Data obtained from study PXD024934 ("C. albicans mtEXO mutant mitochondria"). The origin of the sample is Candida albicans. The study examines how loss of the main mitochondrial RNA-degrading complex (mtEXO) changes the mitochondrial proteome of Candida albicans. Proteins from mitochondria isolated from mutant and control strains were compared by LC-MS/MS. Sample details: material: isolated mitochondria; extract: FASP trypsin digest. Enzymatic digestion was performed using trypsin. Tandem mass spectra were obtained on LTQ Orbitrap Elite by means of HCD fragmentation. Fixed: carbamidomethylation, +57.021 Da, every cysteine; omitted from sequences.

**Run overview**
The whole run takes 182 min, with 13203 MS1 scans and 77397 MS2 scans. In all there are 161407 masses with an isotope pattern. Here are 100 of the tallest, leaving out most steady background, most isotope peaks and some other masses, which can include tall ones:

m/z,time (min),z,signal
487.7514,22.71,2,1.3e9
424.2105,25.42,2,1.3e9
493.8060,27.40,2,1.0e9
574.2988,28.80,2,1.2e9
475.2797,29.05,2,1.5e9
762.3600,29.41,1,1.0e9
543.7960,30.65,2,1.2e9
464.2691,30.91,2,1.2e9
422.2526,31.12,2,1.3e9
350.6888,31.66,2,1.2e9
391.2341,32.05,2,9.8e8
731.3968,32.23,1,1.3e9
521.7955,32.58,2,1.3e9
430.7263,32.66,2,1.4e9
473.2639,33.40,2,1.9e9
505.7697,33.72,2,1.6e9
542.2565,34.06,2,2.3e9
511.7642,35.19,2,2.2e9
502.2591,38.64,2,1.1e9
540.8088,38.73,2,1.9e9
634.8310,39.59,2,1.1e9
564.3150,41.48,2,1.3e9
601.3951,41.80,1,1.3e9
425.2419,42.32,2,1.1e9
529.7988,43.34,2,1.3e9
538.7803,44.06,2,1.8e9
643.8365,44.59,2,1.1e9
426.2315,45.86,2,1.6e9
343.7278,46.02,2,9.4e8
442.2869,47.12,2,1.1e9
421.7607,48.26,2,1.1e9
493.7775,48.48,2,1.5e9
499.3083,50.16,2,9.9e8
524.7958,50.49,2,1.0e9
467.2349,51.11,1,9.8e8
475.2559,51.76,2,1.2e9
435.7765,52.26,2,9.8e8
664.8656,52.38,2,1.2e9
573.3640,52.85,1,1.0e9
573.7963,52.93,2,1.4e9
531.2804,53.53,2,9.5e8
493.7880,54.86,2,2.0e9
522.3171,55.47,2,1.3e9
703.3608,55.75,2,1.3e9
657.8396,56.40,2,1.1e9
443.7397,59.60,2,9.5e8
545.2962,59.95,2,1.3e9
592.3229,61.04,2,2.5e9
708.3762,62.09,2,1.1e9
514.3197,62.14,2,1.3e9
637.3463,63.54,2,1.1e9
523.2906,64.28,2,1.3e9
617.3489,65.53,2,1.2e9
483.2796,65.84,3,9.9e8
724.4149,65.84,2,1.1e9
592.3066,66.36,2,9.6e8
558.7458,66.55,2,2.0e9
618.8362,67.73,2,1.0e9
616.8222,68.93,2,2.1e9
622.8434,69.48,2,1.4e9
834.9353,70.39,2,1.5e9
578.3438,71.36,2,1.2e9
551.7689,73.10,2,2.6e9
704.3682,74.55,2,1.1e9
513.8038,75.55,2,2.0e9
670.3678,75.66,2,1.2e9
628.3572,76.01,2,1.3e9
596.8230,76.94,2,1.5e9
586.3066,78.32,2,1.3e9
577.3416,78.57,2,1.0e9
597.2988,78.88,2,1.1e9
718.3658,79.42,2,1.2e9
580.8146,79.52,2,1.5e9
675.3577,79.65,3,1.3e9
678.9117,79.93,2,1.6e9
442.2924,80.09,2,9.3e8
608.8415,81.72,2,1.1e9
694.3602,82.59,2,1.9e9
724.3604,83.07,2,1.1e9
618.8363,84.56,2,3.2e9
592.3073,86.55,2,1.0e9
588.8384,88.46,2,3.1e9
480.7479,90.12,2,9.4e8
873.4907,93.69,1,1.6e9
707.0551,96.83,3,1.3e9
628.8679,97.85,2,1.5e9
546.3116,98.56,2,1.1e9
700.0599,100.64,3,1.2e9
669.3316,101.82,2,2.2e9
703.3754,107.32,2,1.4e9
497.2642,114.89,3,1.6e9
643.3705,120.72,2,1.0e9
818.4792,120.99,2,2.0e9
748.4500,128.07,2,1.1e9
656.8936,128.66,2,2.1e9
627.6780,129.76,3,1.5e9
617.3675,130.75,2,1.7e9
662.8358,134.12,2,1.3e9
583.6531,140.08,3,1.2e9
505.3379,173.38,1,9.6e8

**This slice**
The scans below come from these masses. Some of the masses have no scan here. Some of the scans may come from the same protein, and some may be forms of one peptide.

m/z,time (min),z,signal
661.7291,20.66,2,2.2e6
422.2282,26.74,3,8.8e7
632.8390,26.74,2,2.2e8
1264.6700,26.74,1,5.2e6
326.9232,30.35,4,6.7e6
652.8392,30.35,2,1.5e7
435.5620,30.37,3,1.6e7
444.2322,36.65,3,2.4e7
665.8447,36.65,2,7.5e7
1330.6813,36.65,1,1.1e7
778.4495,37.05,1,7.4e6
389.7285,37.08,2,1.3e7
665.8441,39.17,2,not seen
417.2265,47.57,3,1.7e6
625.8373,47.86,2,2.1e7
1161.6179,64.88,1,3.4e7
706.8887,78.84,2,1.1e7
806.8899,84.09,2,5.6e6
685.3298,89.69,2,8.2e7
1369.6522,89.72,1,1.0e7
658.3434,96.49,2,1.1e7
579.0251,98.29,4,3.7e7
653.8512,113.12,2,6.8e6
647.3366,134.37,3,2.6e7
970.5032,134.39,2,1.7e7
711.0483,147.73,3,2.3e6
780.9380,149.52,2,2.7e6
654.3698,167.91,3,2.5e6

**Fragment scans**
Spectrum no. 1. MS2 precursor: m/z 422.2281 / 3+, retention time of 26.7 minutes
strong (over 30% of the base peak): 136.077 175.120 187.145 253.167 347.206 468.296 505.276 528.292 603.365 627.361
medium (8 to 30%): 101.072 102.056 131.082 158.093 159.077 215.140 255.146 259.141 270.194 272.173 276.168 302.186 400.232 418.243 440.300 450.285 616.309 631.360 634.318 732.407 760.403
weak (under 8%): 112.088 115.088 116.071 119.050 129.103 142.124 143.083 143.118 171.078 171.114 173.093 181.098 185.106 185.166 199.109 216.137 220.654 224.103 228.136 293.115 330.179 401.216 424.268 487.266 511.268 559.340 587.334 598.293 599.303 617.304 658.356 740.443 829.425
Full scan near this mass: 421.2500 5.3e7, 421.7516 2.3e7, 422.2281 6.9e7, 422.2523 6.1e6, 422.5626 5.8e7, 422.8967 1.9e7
Fragment ions:
| m/z | ion |
|---|---|
| 175.120 | y1 |
| 276.168 | y2 |
| 347.206 | y3 |
| 418.243 | y4 |
| 505.276 | y5 |
| 634.318 | y6 |
| 270.194 | b2 |
| 468.296 | b4 |
| 631.360 | b5 |
| 760.403 | b6 |
| 158.093 | y1-NH3 |
| 259.141 | y2-NH3 |
| 330.179 | y3-NH3 |
| 400.232 | y4-H2O |
| 401.216 | y4-NH3 |
| 487.266 | y5-H2O |
| 616.309 | y6-H2O |
| 253.167 | b2-NH3 |
| 450.285 | b4-H2O |
| 829.425 | b7-H2O |
| 440.300 | a4 |
| 603.365 | a5 |
| 732.407 | a6 |
| 115.088 | int. AA-CO |
| 131.082 | int. SA-CO |
| 143.083 | int. AA |
| 159.077 | int. SA |
| 171.114 | int. PT-CO |
| 173.093 | int. AT |
| 181.098 | int. PT-H2O |
| 199.109 | int. PT |
| 293.115 | int. YE |
| 102.056 | immonium E |
| 112.088 | immonium R-NH3 |
| 136.077 | immonium Y |
Sequence: IRPTYESAATR [firm, 99%]
From: Carnitine O-acetyltransferase, mitochondrial (CAT2, Q5AMQ5)

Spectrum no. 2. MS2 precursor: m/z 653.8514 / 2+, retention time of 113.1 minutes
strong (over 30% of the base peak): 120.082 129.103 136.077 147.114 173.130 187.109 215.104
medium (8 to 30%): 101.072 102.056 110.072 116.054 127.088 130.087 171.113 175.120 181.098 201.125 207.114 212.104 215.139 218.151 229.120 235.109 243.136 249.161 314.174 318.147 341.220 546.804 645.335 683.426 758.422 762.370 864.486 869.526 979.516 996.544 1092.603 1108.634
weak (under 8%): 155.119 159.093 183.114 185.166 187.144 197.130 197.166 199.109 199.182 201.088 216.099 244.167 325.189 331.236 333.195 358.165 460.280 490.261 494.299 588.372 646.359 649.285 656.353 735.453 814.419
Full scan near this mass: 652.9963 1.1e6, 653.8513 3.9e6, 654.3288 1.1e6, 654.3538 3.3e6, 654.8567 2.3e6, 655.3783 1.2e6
Fragment ions:
| m/z | ion |
|---|---|
| 147.114 | y1 |
| 218.151 | y2 |
| 331.236 | y3 |
| 460.280 | y4 |
| 588.372 | y5 |
| 864.486 | y7 |
| 979.516 | y8 |
| 490.261 | y8^2 |
| 1092.603 | y9 |
| 546.804 | y9^2 |
| 215.104 | b2 |
| 129.103 | y1-H2O |
| 130.087 | y1-NH3 |
| 201.125 | y2-NH3 |
| 187.109 | a2 |
| 645.335 | precursor-NH3^2 |
| 215.139 | int. EI-CO |
| 229.120 | int. LD |
| 243.136 | int. EI |
| 314.174 | int. EIA |
| 358.165 | int. LDE |
| 102.056 | immonium E |
| 120.082 | immonium F |
Sequence: DVLDEFKEIAK [firm, 99%]
From: 3-methyl-2-oxobutanoate hydroxymethyltransferase (CAALFM_C100510WA, Q5ABB3)

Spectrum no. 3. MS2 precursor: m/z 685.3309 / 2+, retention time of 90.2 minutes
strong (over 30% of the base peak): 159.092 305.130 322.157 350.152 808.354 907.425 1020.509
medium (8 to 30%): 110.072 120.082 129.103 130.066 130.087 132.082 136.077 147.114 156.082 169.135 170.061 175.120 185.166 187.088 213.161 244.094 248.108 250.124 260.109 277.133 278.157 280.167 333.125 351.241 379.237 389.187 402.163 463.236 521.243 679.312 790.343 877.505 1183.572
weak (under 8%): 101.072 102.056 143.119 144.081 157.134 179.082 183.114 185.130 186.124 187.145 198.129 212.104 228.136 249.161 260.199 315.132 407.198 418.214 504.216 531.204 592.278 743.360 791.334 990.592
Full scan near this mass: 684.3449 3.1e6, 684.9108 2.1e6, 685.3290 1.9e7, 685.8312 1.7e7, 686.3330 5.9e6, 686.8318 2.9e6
Fragment ions:
| m/z | ion |
|---|---|
| 147.114 | y1 |
| 278.157 | y2 |
| 407.198 | y3 |
| 521.243 | y4 |
| 592.278 | y5 |
| 679.312 | y6 |
| 808.354 | y7 |
| 907.425 | y8 |
| 1020.509 | y9 |
| 1183.572 | y10 |
| 350.152 | b2 |
| 463.236 | b3 |
| 129.103 | y1-H2O |
| 130.087 | y1-NH3 |
| 389.187 | y3-H2O |
| 504.216 | y4-NH3 |
| 790.343 | y7-H2O |
| 791.334 | y7-NH3 |
| 322.157 | a2 |
| 185.166 | int. LV-CO |
| 213.161 | int. LV |
| 244.094 | int. NE |
| 315.132 | int. ANE |
| 402.163 | int. ESAN |
| 102.056 | immonium E |
| 136.077 | immonium Y |
| 159.092 | immonium W |
Sequence: WYLVESANEMK [firm, 99%]
From: Carnitine O-acetyltransferase, mitochondrial (CAT2, Q5AMQ5)

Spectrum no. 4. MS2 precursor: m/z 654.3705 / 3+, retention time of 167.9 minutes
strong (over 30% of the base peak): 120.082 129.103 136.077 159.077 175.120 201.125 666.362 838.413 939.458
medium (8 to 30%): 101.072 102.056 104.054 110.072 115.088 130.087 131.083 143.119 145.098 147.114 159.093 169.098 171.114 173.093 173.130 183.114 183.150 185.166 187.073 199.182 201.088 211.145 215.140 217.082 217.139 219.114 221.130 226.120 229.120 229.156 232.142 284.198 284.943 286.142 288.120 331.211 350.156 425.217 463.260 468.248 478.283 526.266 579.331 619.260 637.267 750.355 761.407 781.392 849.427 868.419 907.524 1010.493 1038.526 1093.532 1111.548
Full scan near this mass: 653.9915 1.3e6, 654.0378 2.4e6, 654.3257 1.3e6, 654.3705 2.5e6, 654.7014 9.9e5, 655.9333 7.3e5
Fragment ions:
| m/z | ion |
|---|---|
| 175.120 | y1 |
| 425.217 | y3 |
| 526.266 | y4 |
| 868.419 | y7 |
| 1038.526 | y9 |
| 171.114 | b2 |
| 284.198 | b3 |
| 143.119 | a2 |
| 102.056 | immonium E |
| 136.077 | immonium Y |
Sequence: LGLIPLVSEGIDNLTYSR isolated at M+1 [good, 85%]
From: DNA-directed RNA polymerase II subunit RPB3 (CAALFM_C405630WA, Q5A462)

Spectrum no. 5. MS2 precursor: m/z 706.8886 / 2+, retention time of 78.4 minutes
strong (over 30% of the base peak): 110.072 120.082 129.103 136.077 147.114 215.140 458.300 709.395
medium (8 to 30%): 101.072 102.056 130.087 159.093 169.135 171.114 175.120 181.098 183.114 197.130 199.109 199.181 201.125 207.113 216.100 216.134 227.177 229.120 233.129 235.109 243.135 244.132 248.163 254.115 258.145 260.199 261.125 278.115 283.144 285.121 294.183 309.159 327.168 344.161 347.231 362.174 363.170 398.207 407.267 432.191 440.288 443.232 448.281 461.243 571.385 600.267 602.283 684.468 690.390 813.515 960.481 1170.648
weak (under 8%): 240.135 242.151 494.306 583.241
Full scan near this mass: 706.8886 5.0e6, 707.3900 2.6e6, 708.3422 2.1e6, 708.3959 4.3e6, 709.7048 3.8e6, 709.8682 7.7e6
Fragment ions:
| m/z | ion |
|---|---|
| 147.114 | y1 |
| 260.199 | y2 |
| 458.300 | y4 |
| 571.385 | y5 |
| 684.468 | y6 |
| 813.515 | y7 |
| 1170.648 | y11 |
| 243.135 | b2 |
| 600.267 | b6 |
| 129.103 | y1-H2O |
| 130.087 | y1-NH3 |
| 440.288 | y4-H2O |
| 583.241 | b6-NH3 |
| 215.140 | a2 |
| 102.056 | immonium E |
Sequence: IEGGNEEIIPTIK [firm, 99%]
From: 3-methyl-2-oxobutanoate hydroxymethyltransferase (CAALFM_C100510WA, Q5ABB3)

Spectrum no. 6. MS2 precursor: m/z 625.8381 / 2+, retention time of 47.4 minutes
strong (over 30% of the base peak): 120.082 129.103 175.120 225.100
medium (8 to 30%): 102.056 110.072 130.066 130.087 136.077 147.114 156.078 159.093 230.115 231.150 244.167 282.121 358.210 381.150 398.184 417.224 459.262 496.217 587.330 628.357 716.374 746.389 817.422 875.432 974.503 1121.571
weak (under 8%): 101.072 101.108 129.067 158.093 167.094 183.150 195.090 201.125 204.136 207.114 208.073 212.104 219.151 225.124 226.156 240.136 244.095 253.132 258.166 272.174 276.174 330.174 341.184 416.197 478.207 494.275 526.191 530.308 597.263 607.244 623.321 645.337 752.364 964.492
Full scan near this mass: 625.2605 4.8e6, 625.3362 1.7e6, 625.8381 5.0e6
Fragment ions:
| m/z | ion |
|---|---|
| 147.114 | y1 |
| 244.167 | y2 |
| 358.210 | y3 |
| 459.262 | y4 |
| 645.337 | y5 |
| 746.389 | y6 |
| 875.432 | y7 |
| 974.503 | y8 |
| 1121.571 | y9 |
| 276.174 | b2 |
| 129.103 | y1-H2O |
| 130.087 | y1-NH3 |
| 226.156 | y2-H2O |
| 341.184 | y3-NH3 |
| 101.108 | a1 |
| 102.056 | immonium E |
| 120.082 | immonium F |
| 159.093 | immonium W |
Sequence: KFVETWTNPK isolated at M+1 [firm, 99%]
From: Carnitine O-acetyltransferase, mitochondrial (CAT2, Q5AMQ5)

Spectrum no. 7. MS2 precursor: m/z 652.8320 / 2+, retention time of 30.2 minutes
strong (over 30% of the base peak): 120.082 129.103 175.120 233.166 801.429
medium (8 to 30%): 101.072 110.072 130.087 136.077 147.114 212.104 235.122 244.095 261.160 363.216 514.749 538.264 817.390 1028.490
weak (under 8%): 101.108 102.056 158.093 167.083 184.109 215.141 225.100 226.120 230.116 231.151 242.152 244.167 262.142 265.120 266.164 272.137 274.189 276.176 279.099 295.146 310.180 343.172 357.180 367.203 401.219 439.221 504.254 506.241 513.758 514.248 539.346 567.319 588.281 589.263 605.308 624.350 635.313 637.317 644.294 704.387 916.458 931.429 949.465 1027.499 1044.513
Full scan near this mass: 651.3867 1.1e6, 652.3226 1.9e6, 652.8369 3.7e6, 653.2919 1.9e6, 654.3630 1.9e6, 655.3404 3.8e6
Fragment ions:
| m/z | ion |
|---|---|
| 147.114 | y1 |
| 310.180 | y2 |
| 367.203 | y3 |
| 504.254 | y4 |
| 605.308 | y5 |
| 817.390 | y7 |
| 931.429 | y8 |
| 1028.490 | y9 |
| 514.749 | y9^2 |
| 588.281 | y10^2 |
| 276.176 | b2 |
| 129.103 | y1-H2O |
| 130.087 | y1-NH3 |
| 506.241 | y9-NH3^2 |
| 101.108 | a1 |
| 110.072 | immonium H |
| 120.082 | immonium F |
| 136.077 | immonium Y |
Sequence: KFPNPDTHGYK isolated at M+1 [firm, 99%]
From: 3-methyl-2-oxobutanoate hydroxymethyltransferase (CAALFM_C100510WA, Q5ABB3)

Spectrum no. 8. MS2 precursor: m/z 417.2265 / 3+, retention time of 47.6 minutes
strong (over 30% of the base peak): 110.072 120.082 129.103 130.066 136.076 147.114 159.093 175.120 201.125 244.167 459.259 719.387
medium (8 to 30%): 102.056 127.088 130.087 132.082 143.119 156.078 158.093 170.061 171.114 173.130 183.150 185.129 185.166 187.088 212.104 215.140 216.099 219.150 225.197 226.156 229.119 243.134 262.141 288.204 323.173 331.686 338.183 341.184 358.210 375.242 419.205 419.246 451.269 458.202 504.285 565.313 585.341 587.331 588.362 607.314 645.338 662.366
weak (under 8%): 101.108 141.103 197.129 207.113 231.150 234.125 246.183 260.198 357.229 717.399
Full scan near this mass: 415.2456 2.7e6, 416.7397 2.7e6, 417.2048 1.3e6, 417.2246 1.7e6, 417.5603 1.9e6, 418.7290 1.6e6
Fragment ions:
| m/z | ion |
|---|---|
| 147.114 | y1 |
| 244.167 | y2 |
| 358.210 | y3 |
| 459.259 | y4 |
| 645.338 | y5 |
| 323.173 | y5^2 |
| 375.242 | b3 |
| 504.285 | b4 |
| 129.103 | y1-H2O |
| 130.087 | y1-NH3 |
| 226.156 | y2-H2O |
| 341.184 | y3-NH3 |
| 357.229 | b3-H2O |
| 101.108 | a1 |
| 102.056 | immonium E |
| 120.082 | immonium F |
| 159.093 | immonium W |
Sequence: KFVETWTNPK [firm, 99%]
From: Carnitine O-acetyltransferase, mitochondrial (CAT2, Q5AMQ5)
Probably co-isolated: IGPNLYR, 2+, precursor 416.74. Ions: b2 171.114, y1 175.120, y2 338.183, y3 451.269, y4 565.313, y5 662.366, y6 719.387

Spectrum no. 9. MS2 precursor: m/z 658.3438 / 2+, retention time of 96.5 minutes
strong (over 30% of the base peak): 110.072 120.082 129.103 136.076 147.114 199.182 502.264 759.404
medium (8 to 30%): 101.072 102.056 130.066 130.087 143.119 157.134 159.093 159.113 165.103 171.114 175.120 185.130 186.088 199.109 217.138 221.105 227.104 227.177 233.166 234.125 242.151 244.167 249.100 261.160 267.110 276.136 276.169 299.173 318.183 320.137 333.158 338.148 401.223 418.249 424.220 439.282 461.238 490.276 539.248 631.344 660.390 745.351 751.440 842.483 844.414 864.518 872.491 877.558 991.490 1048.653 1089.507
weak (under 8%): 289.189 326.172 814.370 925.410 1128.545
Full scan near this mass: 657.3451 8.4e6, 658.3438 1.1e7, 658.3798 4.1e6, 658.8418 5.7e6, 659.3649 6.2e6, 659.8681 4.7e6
Fragment ions:
| m/z | ion |
|---|---|
| 147.114 | y1 |
| 261.160 | y2 |
| 424.220 | y3 |
| 539.248 | y4 |
| 814.370 | y6 |
| 1089.507 | y8 |
| 227.177 | b2 |
| 129.103 | y1-H2O |
| 130.087 | y1-NH3 |
| 925.410 | y7-NH3 |
| 199.182 | a2 |
| 101.072 | immonium Q |
| 120.082 | immonium F |
| 136.076 | immonium Y |
Sequence: LIFQQFDYNK [firm, 99%]
From: Mon2p (MON2, A0A1D8PFK4)

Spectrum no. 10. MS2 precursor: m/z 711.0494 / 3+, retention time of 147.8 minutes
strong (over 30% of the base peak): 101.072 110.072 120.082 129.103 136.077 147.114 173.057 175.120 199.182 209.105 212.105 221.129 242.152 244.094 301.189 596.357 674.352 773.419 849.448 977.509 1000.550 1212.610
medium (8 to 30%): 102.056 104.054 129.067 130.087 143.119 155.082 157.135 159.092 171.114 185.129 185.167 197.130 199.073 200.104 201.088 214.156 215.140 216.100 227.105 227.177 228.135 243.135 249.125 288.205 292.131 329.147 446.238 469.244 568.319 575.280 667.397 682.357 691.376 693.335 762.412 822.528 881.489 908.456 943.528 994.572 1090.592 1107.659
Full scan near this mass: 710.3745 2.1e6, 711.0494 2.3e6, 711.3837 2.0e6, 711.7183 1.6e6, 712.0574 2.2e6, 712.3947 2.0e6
Fragment ions:
| m/z | ion |
|---|---|
| 147.114 | y1 |
| 667.397 | y6 |
| 881.489 | y8 |
| 994.572 | y9 |
| 1107.659 | y10 |
| 173.057 | b2 |
| 244.094 | b3 |
| 129.103 | y1-H2O |
| 130.087 | y1-NH3 |
| 691.376 | y12-NH3^2 |
| 216.100 | a3 |
| 242.152 | int. GAI |
| 101.072 | immonium Q |
| 110.072 | immonium H |
| 120.082 | immonium F |
| 136.077 | immonium Y |
Sequence: DGAIQTFYQIIDVHGNVLK [good, 90%]
From: Mon2p (MON2, A0A1D8PFK4)
Probably co-isolated: AGAELQSATSAAVSR, 2+, precursor 709.87. Ions: b2 129.067, y1 175.120, b3 200.104, b4 329.147, y8 762.412, y9 849.448, y10 977.509, y11 1090.592

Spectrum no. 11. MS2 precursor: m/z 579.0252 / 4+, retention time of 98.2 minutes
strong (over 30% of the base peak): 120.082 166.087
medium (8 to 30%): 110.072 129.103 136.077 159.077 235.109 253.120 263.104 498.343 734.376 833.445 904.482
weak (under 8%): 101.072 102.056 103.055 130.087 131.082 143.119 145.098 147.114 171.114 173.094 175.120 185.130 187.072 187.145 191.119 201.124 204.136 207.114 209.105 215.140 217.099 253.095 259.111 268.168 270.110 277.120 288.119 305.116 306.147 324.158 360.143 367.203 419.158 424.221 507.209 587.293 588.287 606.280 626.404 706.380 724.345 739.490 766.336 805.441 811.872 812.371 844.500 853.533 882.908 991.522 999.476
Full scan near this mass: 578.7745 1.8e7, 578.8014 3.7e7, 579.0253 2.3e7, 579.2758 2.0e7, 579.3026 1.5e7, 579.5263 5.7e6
Fragment ions:
| m/z | ion |
|---|---|
| 147.114 | y1 |
| 204.136 | y2 |
| 367.203 | y3 |
| 424.221 | y4 |
| 724.345 | y6 |
| 999.476 | y8 |
| 811.872 | y13^2 |
| 882.908 | y15^2 |
| 263.104 | b2 |
| 129.103 | y1-H2O |
| 130.087 | y1-NH3 |
| 235.109 | a2 |
| 306.147 | a3 |
| 145.098 | int. AT-CO |
| 159.077 | int. DA-CO |
| 173.094 | int. AT |
| 185.130 | int. IA |
| 187.072 | int. DA |
| 187.145 | int. TI-CO |
| 209.105 | int. AH |
| 215.140 | int. TI |
| 253.095 | int. HD |
| 270.110 | int. DAT-H2O |
| 288.119 | int. DAT |
| 101.072 | immonium Q |
| 102.056 | immonium E |
| 110.072 | immonium H |
| 120.082 | immonium F |
| 136.077 | immonium Y |
| 812.371 | y13^2 iso1 |
Sequence: FDATIAAHDEEIFQHYGYGK isolated at M+1 [firm, 99%]
From: Carnitine O-acetyltransferase, mitochondrial (CAT2, Q5AMQ5)

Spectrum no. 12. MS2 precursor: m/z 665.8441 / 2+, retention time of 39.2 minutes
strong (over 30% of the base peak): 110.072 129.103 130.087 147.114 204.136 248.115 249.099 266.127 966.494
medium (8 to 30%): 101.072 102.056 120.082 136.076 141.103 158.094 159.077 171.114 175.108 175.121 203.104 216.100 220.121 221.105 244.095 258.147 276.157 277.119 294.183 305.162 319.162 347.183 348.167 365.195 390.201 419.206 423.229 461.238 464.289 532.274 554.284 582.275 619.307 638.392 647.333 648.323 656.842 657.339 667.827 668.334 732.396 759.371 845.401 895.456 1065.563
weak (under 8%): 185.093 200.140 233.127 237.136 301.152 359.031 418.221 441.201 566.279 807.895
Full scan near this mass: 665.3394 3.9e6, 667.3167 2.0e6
Fragment ions:
| m/z | ion |
|---|---|
| 147.114 | y1 |
| 204.136 | y2 |
| 319.162 | y3 |
| 390.201 | y4 |
| 461.238 | y5 |
| 532.274 | y6 |
| 619.307 | y7 |
| 732.396 | y8 |
| 895.456 | y9 |
| 966.494 | y10 |
| 1065.563 | y11 |
| 266.127 | b2 |
| 365.195 | b3 |
| 129.103 | y1-H2O |
| 130.087 | y1-NH3 |
| 301.152 | y3-H2O |
| 248.115 | b2-H2O |
| 249.099 | b2-NH3 |
| 347.183 | b3-H2O |
| 348.167 | b3-NH3 |
| 418.221 | b4-H2O |
| 419.206 | b4-NH3 |
| 582.275 | b5-NH3 |
| 101.072 | a1 |
| 656.842 | precursor-H2O^2 |
| 159.077 | int. SA |
| 171.114 | int. VA |
| 237.136 | int. HV |
| 244.095 | int. ADG |
| 110.072 | immonium H |
| 136.076 | immonium Y |
| 657.339 | precursor-H2O^2 iso1 |
Sequence: QHVAYLSAAADGK [firm, 99%]
From: Carnitine O-acetyltransferase, mitochondrial (CAT2, Q5AMQ5)

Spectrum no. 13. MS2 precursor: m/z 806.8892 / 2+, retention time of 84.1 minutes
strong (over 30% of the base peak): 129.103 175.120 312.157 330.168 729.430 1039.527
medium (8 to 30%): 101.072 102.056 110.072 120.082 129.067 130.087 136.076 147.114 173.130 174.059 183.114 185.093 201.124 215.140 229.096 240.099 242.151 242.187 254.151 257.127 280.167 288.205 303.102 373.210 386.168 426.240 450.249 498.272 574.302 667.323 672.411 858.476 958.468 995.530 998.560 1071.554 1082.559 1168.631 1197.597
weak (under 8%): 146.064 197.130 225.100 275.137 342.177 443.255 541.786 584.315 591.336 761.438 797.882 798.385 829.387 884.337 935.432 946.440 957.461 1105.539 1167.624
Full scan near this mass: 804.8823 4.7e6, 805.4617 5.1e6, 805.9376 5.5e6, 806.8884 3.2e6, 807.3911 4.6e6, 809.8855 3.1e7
Fragment ions:
| m/z | ion |
|---|---|
| 175.120 | y1 |
| 288.205 | y2 |
| 672.411 | y6 |
| 729.430 | y7 |
| 858.476 | y8 |
| 995.530 | y9 |
| 498.272 | y9^2 |
| 1082.559 | y10 |
| 541.786 | y10^2 |
| 1197.597 | y11 |
| 174.059 | b1 |
| 303.102 | b2 |
| 884.337 | b7 |
| 146.064 | a1 |
| 797.882 | precursor-H2O^2 |
| 798.385 | precursor-NH3^2 |
| 102.056 | immonium E |
| 110.072 | immonium H |
Sequence: [+42.0106]-MEIDSHEGPSVTIR [firm, 99%]
From: DNA-directed RNA polymerase II subunit RPB3 (CAALFM_C405630WA, Q5A462)

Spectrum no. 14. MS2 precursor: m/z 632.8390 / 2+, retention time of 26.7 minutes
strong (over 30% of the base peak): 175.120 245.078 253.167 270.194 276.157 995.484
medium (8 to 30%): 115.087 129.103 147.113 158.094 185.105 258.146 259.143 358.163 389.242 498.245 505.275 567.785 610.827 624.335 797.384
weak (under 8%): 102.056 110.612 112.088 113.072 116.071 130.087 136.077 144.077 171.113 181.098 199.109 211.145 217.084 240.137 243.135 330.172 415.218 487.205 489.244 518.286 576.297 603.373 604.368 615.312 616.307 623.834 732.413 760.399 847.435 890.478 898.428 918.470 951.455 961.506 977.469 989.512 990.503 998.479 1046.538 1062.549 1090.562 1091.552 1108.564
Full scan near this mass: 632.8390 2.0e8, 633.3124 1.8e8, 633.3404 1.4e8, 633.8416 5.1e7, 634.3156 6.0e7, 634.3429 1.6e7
Same neutral mass as scan 1, in a different charge state and at about the same time. Recurring here: that scan's b2, b6, y1 and y5.
Fragment ions:
| m/z | ion |
|---|---|
| 175.120 | y1 |
| 505.275 | y5 |
| 797.384 | y7 |
| 898.428 | y8 |
| 995.484 | y9 |
| 498.245 | y9^2 |
| 576.297 | y10^2 |
| 270.194 | b2 |
| 760.399 | b6 |
| 847.435 | b7 |
| 918.470 | b8 |
| 989.512 | b9 |
| 1090.562 | b10 |
| 158.094 | y1-NH3 |
| 259.143 | y2-NH3 |
| 616.307 | y6-H2O |
| 977.469 | y9-H2O |
| 489.244 | y9-H2O^2 |
| 567.785 | y10-NH3^2 |
| 253.167 | b2-NH3 |
| 415.218 | b7-H2O^2 |
| 732.413 | a6 |
| 890.478 | a8 |
| 623.834 | precursor-H2O^2 |
| 171.113 | int. PT-CO |
| 181.098 | int. PT-H2O |
| 199.109 | int. PT |
| 217.084 | int. ES |
| 102.056 | immonium E |
| 112.088 | immonium R-NH3 |
| 136.077 | immonium Y |
| 624.335 | precursor-H2O^2 iso1 |
Sequence: IRPTYESAATR [firm, 99%]
From: Carnitine O-acetyltransferase, mitochondrial (CAT2, Q5AMQ5)

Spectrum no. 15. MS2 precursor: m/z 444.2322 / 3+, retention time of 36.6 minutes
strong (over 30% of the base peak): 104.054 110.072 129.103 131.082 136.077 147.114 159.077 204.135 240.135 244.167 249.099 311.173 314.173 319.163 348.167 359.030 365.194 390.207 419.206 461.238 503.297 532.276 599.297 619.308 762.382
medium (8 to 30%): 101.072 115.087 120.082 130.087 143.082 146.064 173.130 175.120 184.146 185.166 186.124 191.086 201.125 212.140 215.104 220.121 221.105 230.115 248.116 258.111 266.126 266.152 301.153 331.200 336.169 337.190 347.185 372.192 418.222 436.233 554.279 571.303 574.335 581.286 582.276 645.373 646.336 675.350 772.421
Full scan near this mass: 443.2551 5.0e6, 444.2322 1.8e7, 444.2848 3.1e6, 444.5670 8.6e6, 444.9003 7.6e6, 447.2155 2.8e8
Same neutral mass as scan 12, at another charge, but 3 min earlier. Recurring here: that scan's b2, b3, y1, y2, y3, y5, y6 and y7.
Fragment ions:
| m/z | ion |
|---|---|
| 147.114 | y1 |
| 204.135 | y2 |
| 319.163 | y3 |
| 461.238 | y5 |
| 532.276 | y6 |
| 619.308 | y7 |
| 266.126 | b2 |
| 365.194 | b3 |
| 436.233 | b4 |
| 599.297 | b5 |
| 129.103 | y1-H2O |
| 130.087 | y1-NH3 |
| 186.124 | y2-H2O |
| 301.153 | y3-H2O |
| 372.192 | y4-H2O |
| 248.116 | b2-H2O |
| 249.099 | b2-NH3 |
| 347.185 | b3-H2O |
| 348.167 | b3-NH3 |
| 418.222 | b4-H2O |
| 419.206 | b4-NH3 |
| 581.286 | b5-H2O |
| 582.276 | b5-NH3 |
| 101.072 | a1 |
| 571.303 | a5 |
| 115.087 | int. AA-CO |
| 131.082 | int. SA-CO |
| 143.082 | int. AA |
| 159.077 | int. SA |
| 173.130 | int. LS-CO |
| 201.125 | int. LS |
| 230.115 | int. SAA |
| 258.111 | int. AAD |
| 110.072 | immonium H |
| 136.077 | immonium Y |
Sequence: QHVAYLSAAADGK [firm, 99%]
From: Carnitine O-acetyltransferase, mitochondrial (CAT2, Q5AMQ5)

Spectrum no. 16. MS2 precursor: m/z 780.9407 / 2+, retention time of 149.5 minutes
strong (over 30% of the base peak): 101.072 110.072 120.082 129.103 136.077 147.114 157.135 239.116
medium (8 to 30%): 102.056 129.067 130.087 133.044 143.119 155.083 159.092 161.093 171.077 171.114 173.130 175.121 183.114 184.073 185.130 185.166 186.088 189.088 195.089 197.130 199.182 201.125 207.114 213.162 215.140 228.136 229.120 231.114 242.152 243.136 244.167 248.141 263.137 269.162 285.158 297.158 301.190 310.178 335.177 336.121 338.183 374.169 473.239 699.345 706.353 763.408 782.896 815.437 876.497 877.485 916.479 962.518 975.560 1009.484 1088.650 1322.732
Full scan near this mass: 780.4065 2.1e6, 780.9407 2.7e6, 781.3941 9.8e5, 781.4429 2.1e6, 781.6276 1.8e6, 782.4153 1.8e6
Fragment ions:
| m/z | ion |
|---|---|
| 147.114 | y1 |
| 335.177 | y3 |
| 763.408 | y7 |
| 876.497 | y8 |
| 975.560 | y9 |
| 1088.650 | y10 |
| 189.088 | b2 |
| 374.169 | b4 |
| 473.239 | b5 |
| 129.103 | y1-H2O |
| 130.087 | y1-NH3 |
| 171.077 | b2-H2O |
| 161.093 | a2 |
| 101.072 | immonium Q |
Sequence: TSGQVLVISDLLGMK [firm, 99%]
From: 3-methyl-2-oxobutanoate hydroxymethyltransferase (CAALFM_C100510WA, Q5ABB3)

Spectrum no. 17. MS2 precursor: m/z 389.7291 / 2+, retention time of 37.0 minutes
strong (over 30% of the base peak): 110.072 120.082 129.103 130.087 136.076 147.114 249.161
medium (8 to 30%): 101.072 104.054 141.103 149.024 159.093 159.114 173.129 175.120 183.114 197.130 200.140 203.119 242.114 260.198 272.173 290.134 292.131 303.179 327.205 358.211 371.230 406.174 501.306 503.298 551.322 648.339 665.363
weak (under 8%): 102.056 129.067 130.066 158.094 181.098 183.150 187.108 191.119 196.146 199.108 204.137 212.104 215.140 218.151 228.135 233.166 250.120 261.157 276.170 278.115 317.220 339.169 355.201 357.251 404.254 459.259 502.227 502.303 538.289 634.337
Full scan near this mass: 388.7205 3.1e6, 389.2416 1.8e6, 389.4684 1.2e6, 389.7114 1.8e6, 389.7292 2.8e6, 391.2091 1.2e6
Fragment ions:
| m/z | ion |
|---|---|
| 147.114 | y1 |
| 204.137 | y2 |
| 317.220 | y3 |
| 404.254 | y4 |
| 551.322 | y5 |
| 665.363 | y6 |
| 228.135 | b2 |
| 129.103 | y1-H2O |
| 130.087 | y1-NH3 |
| 187.108 | y2-NH3 |
| 648.339 | y6-NH3 |
| 200.140 | a2 |
| 120.082 | immonium F |
Sequence: INFSLGK [firm, 99%]
From: Mon2p (MON2, A0A1D8PFK4)

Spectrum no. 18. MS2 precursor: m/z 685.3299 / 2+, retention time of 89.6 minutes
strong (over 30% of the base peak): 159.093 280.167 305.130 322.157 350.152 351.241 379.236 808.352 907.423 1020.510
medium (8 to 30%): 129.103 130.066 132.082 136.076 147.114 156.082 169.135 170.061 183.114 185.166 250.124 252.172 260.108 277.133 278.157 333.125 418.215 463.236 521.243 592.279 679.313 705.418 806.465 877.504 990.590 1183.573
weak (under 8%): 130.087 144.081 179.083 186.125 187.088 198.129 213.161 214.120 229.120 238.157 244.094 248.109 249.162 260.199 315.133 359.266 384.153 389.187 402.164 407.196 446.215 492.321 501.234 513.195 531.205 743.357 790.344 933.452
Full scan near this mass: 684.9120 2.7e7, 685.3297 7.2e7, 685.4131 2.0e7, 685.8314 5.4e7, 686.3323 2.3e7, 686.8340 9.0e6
Same precursor as scan 3. Shared peaks include that scan's y3, y4, y5, y6, y7, y8, y9 and y10.
Fragment ions:
| m/z | ion |
|---|---|
| 147.114 | y1 |
| 278.157 | y2 |
| 407.196 | y3 |
| 521.243 | y4 |
| 592.279 | y5 |
| 679.313 | y6 |
| 808.352 | y7 |
| 907.423 | y8 |
| 1020.510 | y9 |
| 1183.573 | y10 |
| 350.152 | b2 |
| 463.236 | b3 |
| 129.103 | y1-H2O |
| 130.087 | y1-NH3 |
| 389.187 | y3-H2O |
| 790.344 | y7-H2O |
| 322.157 | a2 |
| 185.166 | int. LV-CO |
| 213.161 | int. LV |
| 229.120 | int. VE |
| 244.094 | int. NE |
| 315.133 | int. ANE |
| 402.164 | int. ESAN |
| 136.076 | immonium Y |
| 159.093 | immonium W |
Sequence: WYLVESANEMK [firm, 99%]
From: Carnitine O-acetyltransferase, mitochondrial (CAT2, Q5AMQ5)

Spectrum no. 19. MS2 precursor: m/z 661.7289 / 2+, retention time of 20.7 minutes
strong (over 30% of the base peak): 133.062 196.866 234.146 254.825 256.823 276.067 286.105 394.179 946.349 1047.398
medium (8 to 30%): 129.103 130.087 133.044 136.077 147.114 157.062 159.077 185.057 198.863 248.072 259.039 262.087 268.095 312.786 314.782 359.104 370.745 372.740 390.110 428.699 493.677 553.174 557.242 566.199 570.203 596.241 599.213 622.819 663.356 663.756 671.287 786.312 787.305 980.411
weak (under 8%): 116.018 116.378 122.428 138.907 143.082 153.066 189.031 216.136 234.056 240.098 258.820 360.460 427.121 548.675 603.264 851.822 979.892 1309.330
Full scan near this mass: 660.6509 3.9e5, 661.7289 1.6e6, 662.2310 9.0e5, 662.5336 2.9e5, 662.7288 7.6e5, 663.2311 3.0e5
Fragment ions:
| m/z | ion |
|---|---|
| 147.114 | y1 |
| 234.146 | y2 |
| 394.179 | y3 |
| 557.242 | y4 |
| 671.287 | y5 |
| 786.312 | y6 |
| 946.349 | y7 |
| 1047.398 | y8 |
| 276.067 | b2 |
| 129.103 | y1-H2O |
| 130.087 | y1-NH3 |
| 216.136 | y2-H2O |
| 359.104 | b3-H2O |
| 248.072 | a2 |
| 390.110 | int. CDN |
| 553.174 | int. CDNY |
| 133.044 | immonium C(cam) |
| 136.077 | immonium Y |
Sequence: DCTCDNYCSK [firm, 99%]
From: DNA-directed RNA polymerase II subunit RPB3 (CAALFM_C405630WA, Q5A462)

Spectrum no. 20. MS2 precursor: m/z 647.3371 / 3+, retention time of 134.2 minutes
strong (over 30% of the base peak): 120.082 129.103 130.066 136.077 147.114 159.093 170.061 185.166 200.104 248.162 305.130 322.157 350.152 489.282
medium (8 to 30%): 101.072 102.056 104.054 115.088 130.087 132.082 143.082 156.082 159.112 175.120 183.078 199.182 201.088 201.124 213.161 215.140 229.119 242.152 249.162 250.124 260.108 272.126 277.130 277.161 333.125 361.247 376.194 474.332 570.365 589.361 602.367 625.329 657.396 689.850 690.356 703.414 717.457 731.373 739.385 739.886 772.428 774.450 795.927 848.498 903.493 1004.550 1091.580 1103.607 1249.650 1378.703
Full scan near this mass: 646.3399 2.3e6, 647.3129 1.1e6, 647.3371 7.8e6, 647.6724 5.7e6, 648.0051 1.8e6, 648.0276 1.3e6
Against scan 3, this peptide measures about 570.34 Da heavier. The peaks in common include that scan's b2 and y1. Shifted by that mass: that scan's y2 to 848.498 (y7 here), y4 to 1091.580 (y9 here), y6 to 1249.650 (y11 here), y7 to 1378.703 (y12 here).
Fragment ions:
| m/z | ion |
|---|---|
| 147.114 | y1 |
| 248.162 | y2 |
| 361.247 | y3 |
| 474.332 | y4 |
| 589.361 | y5 |
| 717.457 | y6 |
| 848.498 | y7 |
| 1091.580 | y9 |
| 1249.650 | y11 |
| 625.329 | y11^2 |
| 1378.703 | y12 |
| 689.850 | y12^2 |
| 739.385 | y13^2 |
| 795.927 | y14^2 |
| 350.152 | b2 |
| 129.103 | y1-H2O |
| 130.087 | y1-NH3 |
| 322.157 | a2 |
| 102.056 | immonium E |
| 104.054 | immonium M |
| 136.077 | immonium Y |
| 159.093 | immonium W |
| 690.356 | y12^2 iso1 |
| 739.886 | y13^2 iso1 |
Sequence: WYLVESANEMKDILTK [firm, 99%]
From: Carnitine O-acetyltransferase, mitochondrial (CAT2, Q5AMQ5)

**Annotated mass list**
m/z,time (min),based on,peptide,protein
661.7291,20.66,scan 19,DCTCDNYCSK,DNA-directed RNA polymerase II subunit RPB3 (Q5A462)
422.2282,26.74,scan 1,IRPTYESAATR,CAT2
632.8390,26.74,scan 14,IRPTYESAATR,CAT2
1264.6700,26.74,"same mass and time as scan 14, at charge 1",IRPTYESAATR,CAT2
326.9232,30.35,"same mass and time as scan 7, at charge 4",KFPNPDTHGYK isolated at M+1,3-methyl-2-oxobutanoate hydroxymethyltransferase (Q5ABB3)
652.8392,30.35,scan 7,KFPNPDTHGYK isolated at M+1,3-methyl-2-oxobutanoate hydroxymethyltransferase (Q5ABB3)
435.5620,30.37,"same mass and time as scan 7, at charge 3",KFPNPDTHGYK isolated at M+1,3-methyl-2-oxobutanoate hydroxymethyltransferase (Q5ABB3)
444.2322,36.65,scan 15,QHVAYLSAAADGK,CAT2
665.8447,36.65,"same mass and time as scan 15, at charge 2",QHVAYLSAAADGK,CAT2
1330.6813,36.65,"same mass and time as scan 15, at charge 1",QHVAYLSAAADGK,CAT2
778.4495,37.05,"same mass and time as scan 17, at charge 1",INFSLGK,MON2
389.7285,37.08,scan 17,INFSLGK,MON2
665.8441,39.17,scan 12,QHVAYLSAAADGK,CAT2
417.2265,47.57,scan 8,KFVETWTNPK,CAT2
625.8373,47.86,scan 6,KFVETWTNPK isolated at M+1,CAT2
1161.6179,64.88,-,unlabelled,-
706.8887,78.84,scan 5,IEGGNEEIIPTIK,3-methyl-2-oxobutanoate hydroxymethyltransferase (Q5ABB3)
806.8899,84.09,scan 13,[+42.0106]-MEIDSHEGPSVTIR,DNA-directed RNA polymerase II subunit RPB3 (Q5A462)
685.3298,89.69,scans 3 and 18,WYLVESANEMK,CAT2
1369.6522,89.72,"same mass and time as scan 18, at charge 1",WYLVESANEMK,CAT2
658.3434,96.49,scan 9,LIFQQFDYNK,MON2
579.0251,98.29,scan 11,FDATIAAHDEEIFQHYGYGK isolated at M+1,CAT2
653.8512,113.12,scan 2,DVLDEFKEIAK,3-methyl-2-oxobutanoate hydroxymethyltransferase (Q5ABB3)
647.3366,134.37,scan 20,WYLVESANEMKDILTK,CAT2
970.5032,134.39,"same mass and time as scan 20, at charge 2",WYLVESANEMKDILTK,CAT2
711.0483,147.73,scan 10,DGAIQTFYQIIDVHGNVLK,MON2
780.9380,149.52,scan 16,TSGQVLVISDLLGMK,3-methyl-2-oxobutanoate hydroxymethyltransferase (Q5ABB3)
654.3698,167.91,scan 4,LGLIPLVSEGIDNLTYSR isolated at M+1,DNA-directed RNA polymerase II subunit RPB3 (Q5A462)

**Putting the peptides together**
- Scans 1, 3, 6, 8, 11, 12, 14, 15, 18 and 20: 6 peptides of Carnitine O-acetyltransferase, mitochondrial (CAT2, Q5AMQ5). These scans cover residues 404-423, 452-462, 481-490, 506-518 and 607-622 of its 632 residues.
- Scans 2, 5, 7 and 16: 4 peptides of 3-methyl-2-oxobutanoate hydroxymethyltransferase (CAALFM_C100510WA, Q5ABB3). These scans cover residues 140-152, 236-250, 283-293 and 297-307 of its 309 residues.
- Scans 4, 13 and 19: 3 peptides of DNA-directed RNA polymerase II subunit RPB3 (CAALFM_C405630WA, Q5A462). These scans cover residues 1-14 and 70-97 of its 318 residues.
- Scans 9, 10 and 17: 3 peptides of Mon2p (MON2, A0A1D8PFK4). These scans cover residues 345-354, 1054-1072 and 1525-1531 of its 1634 residues.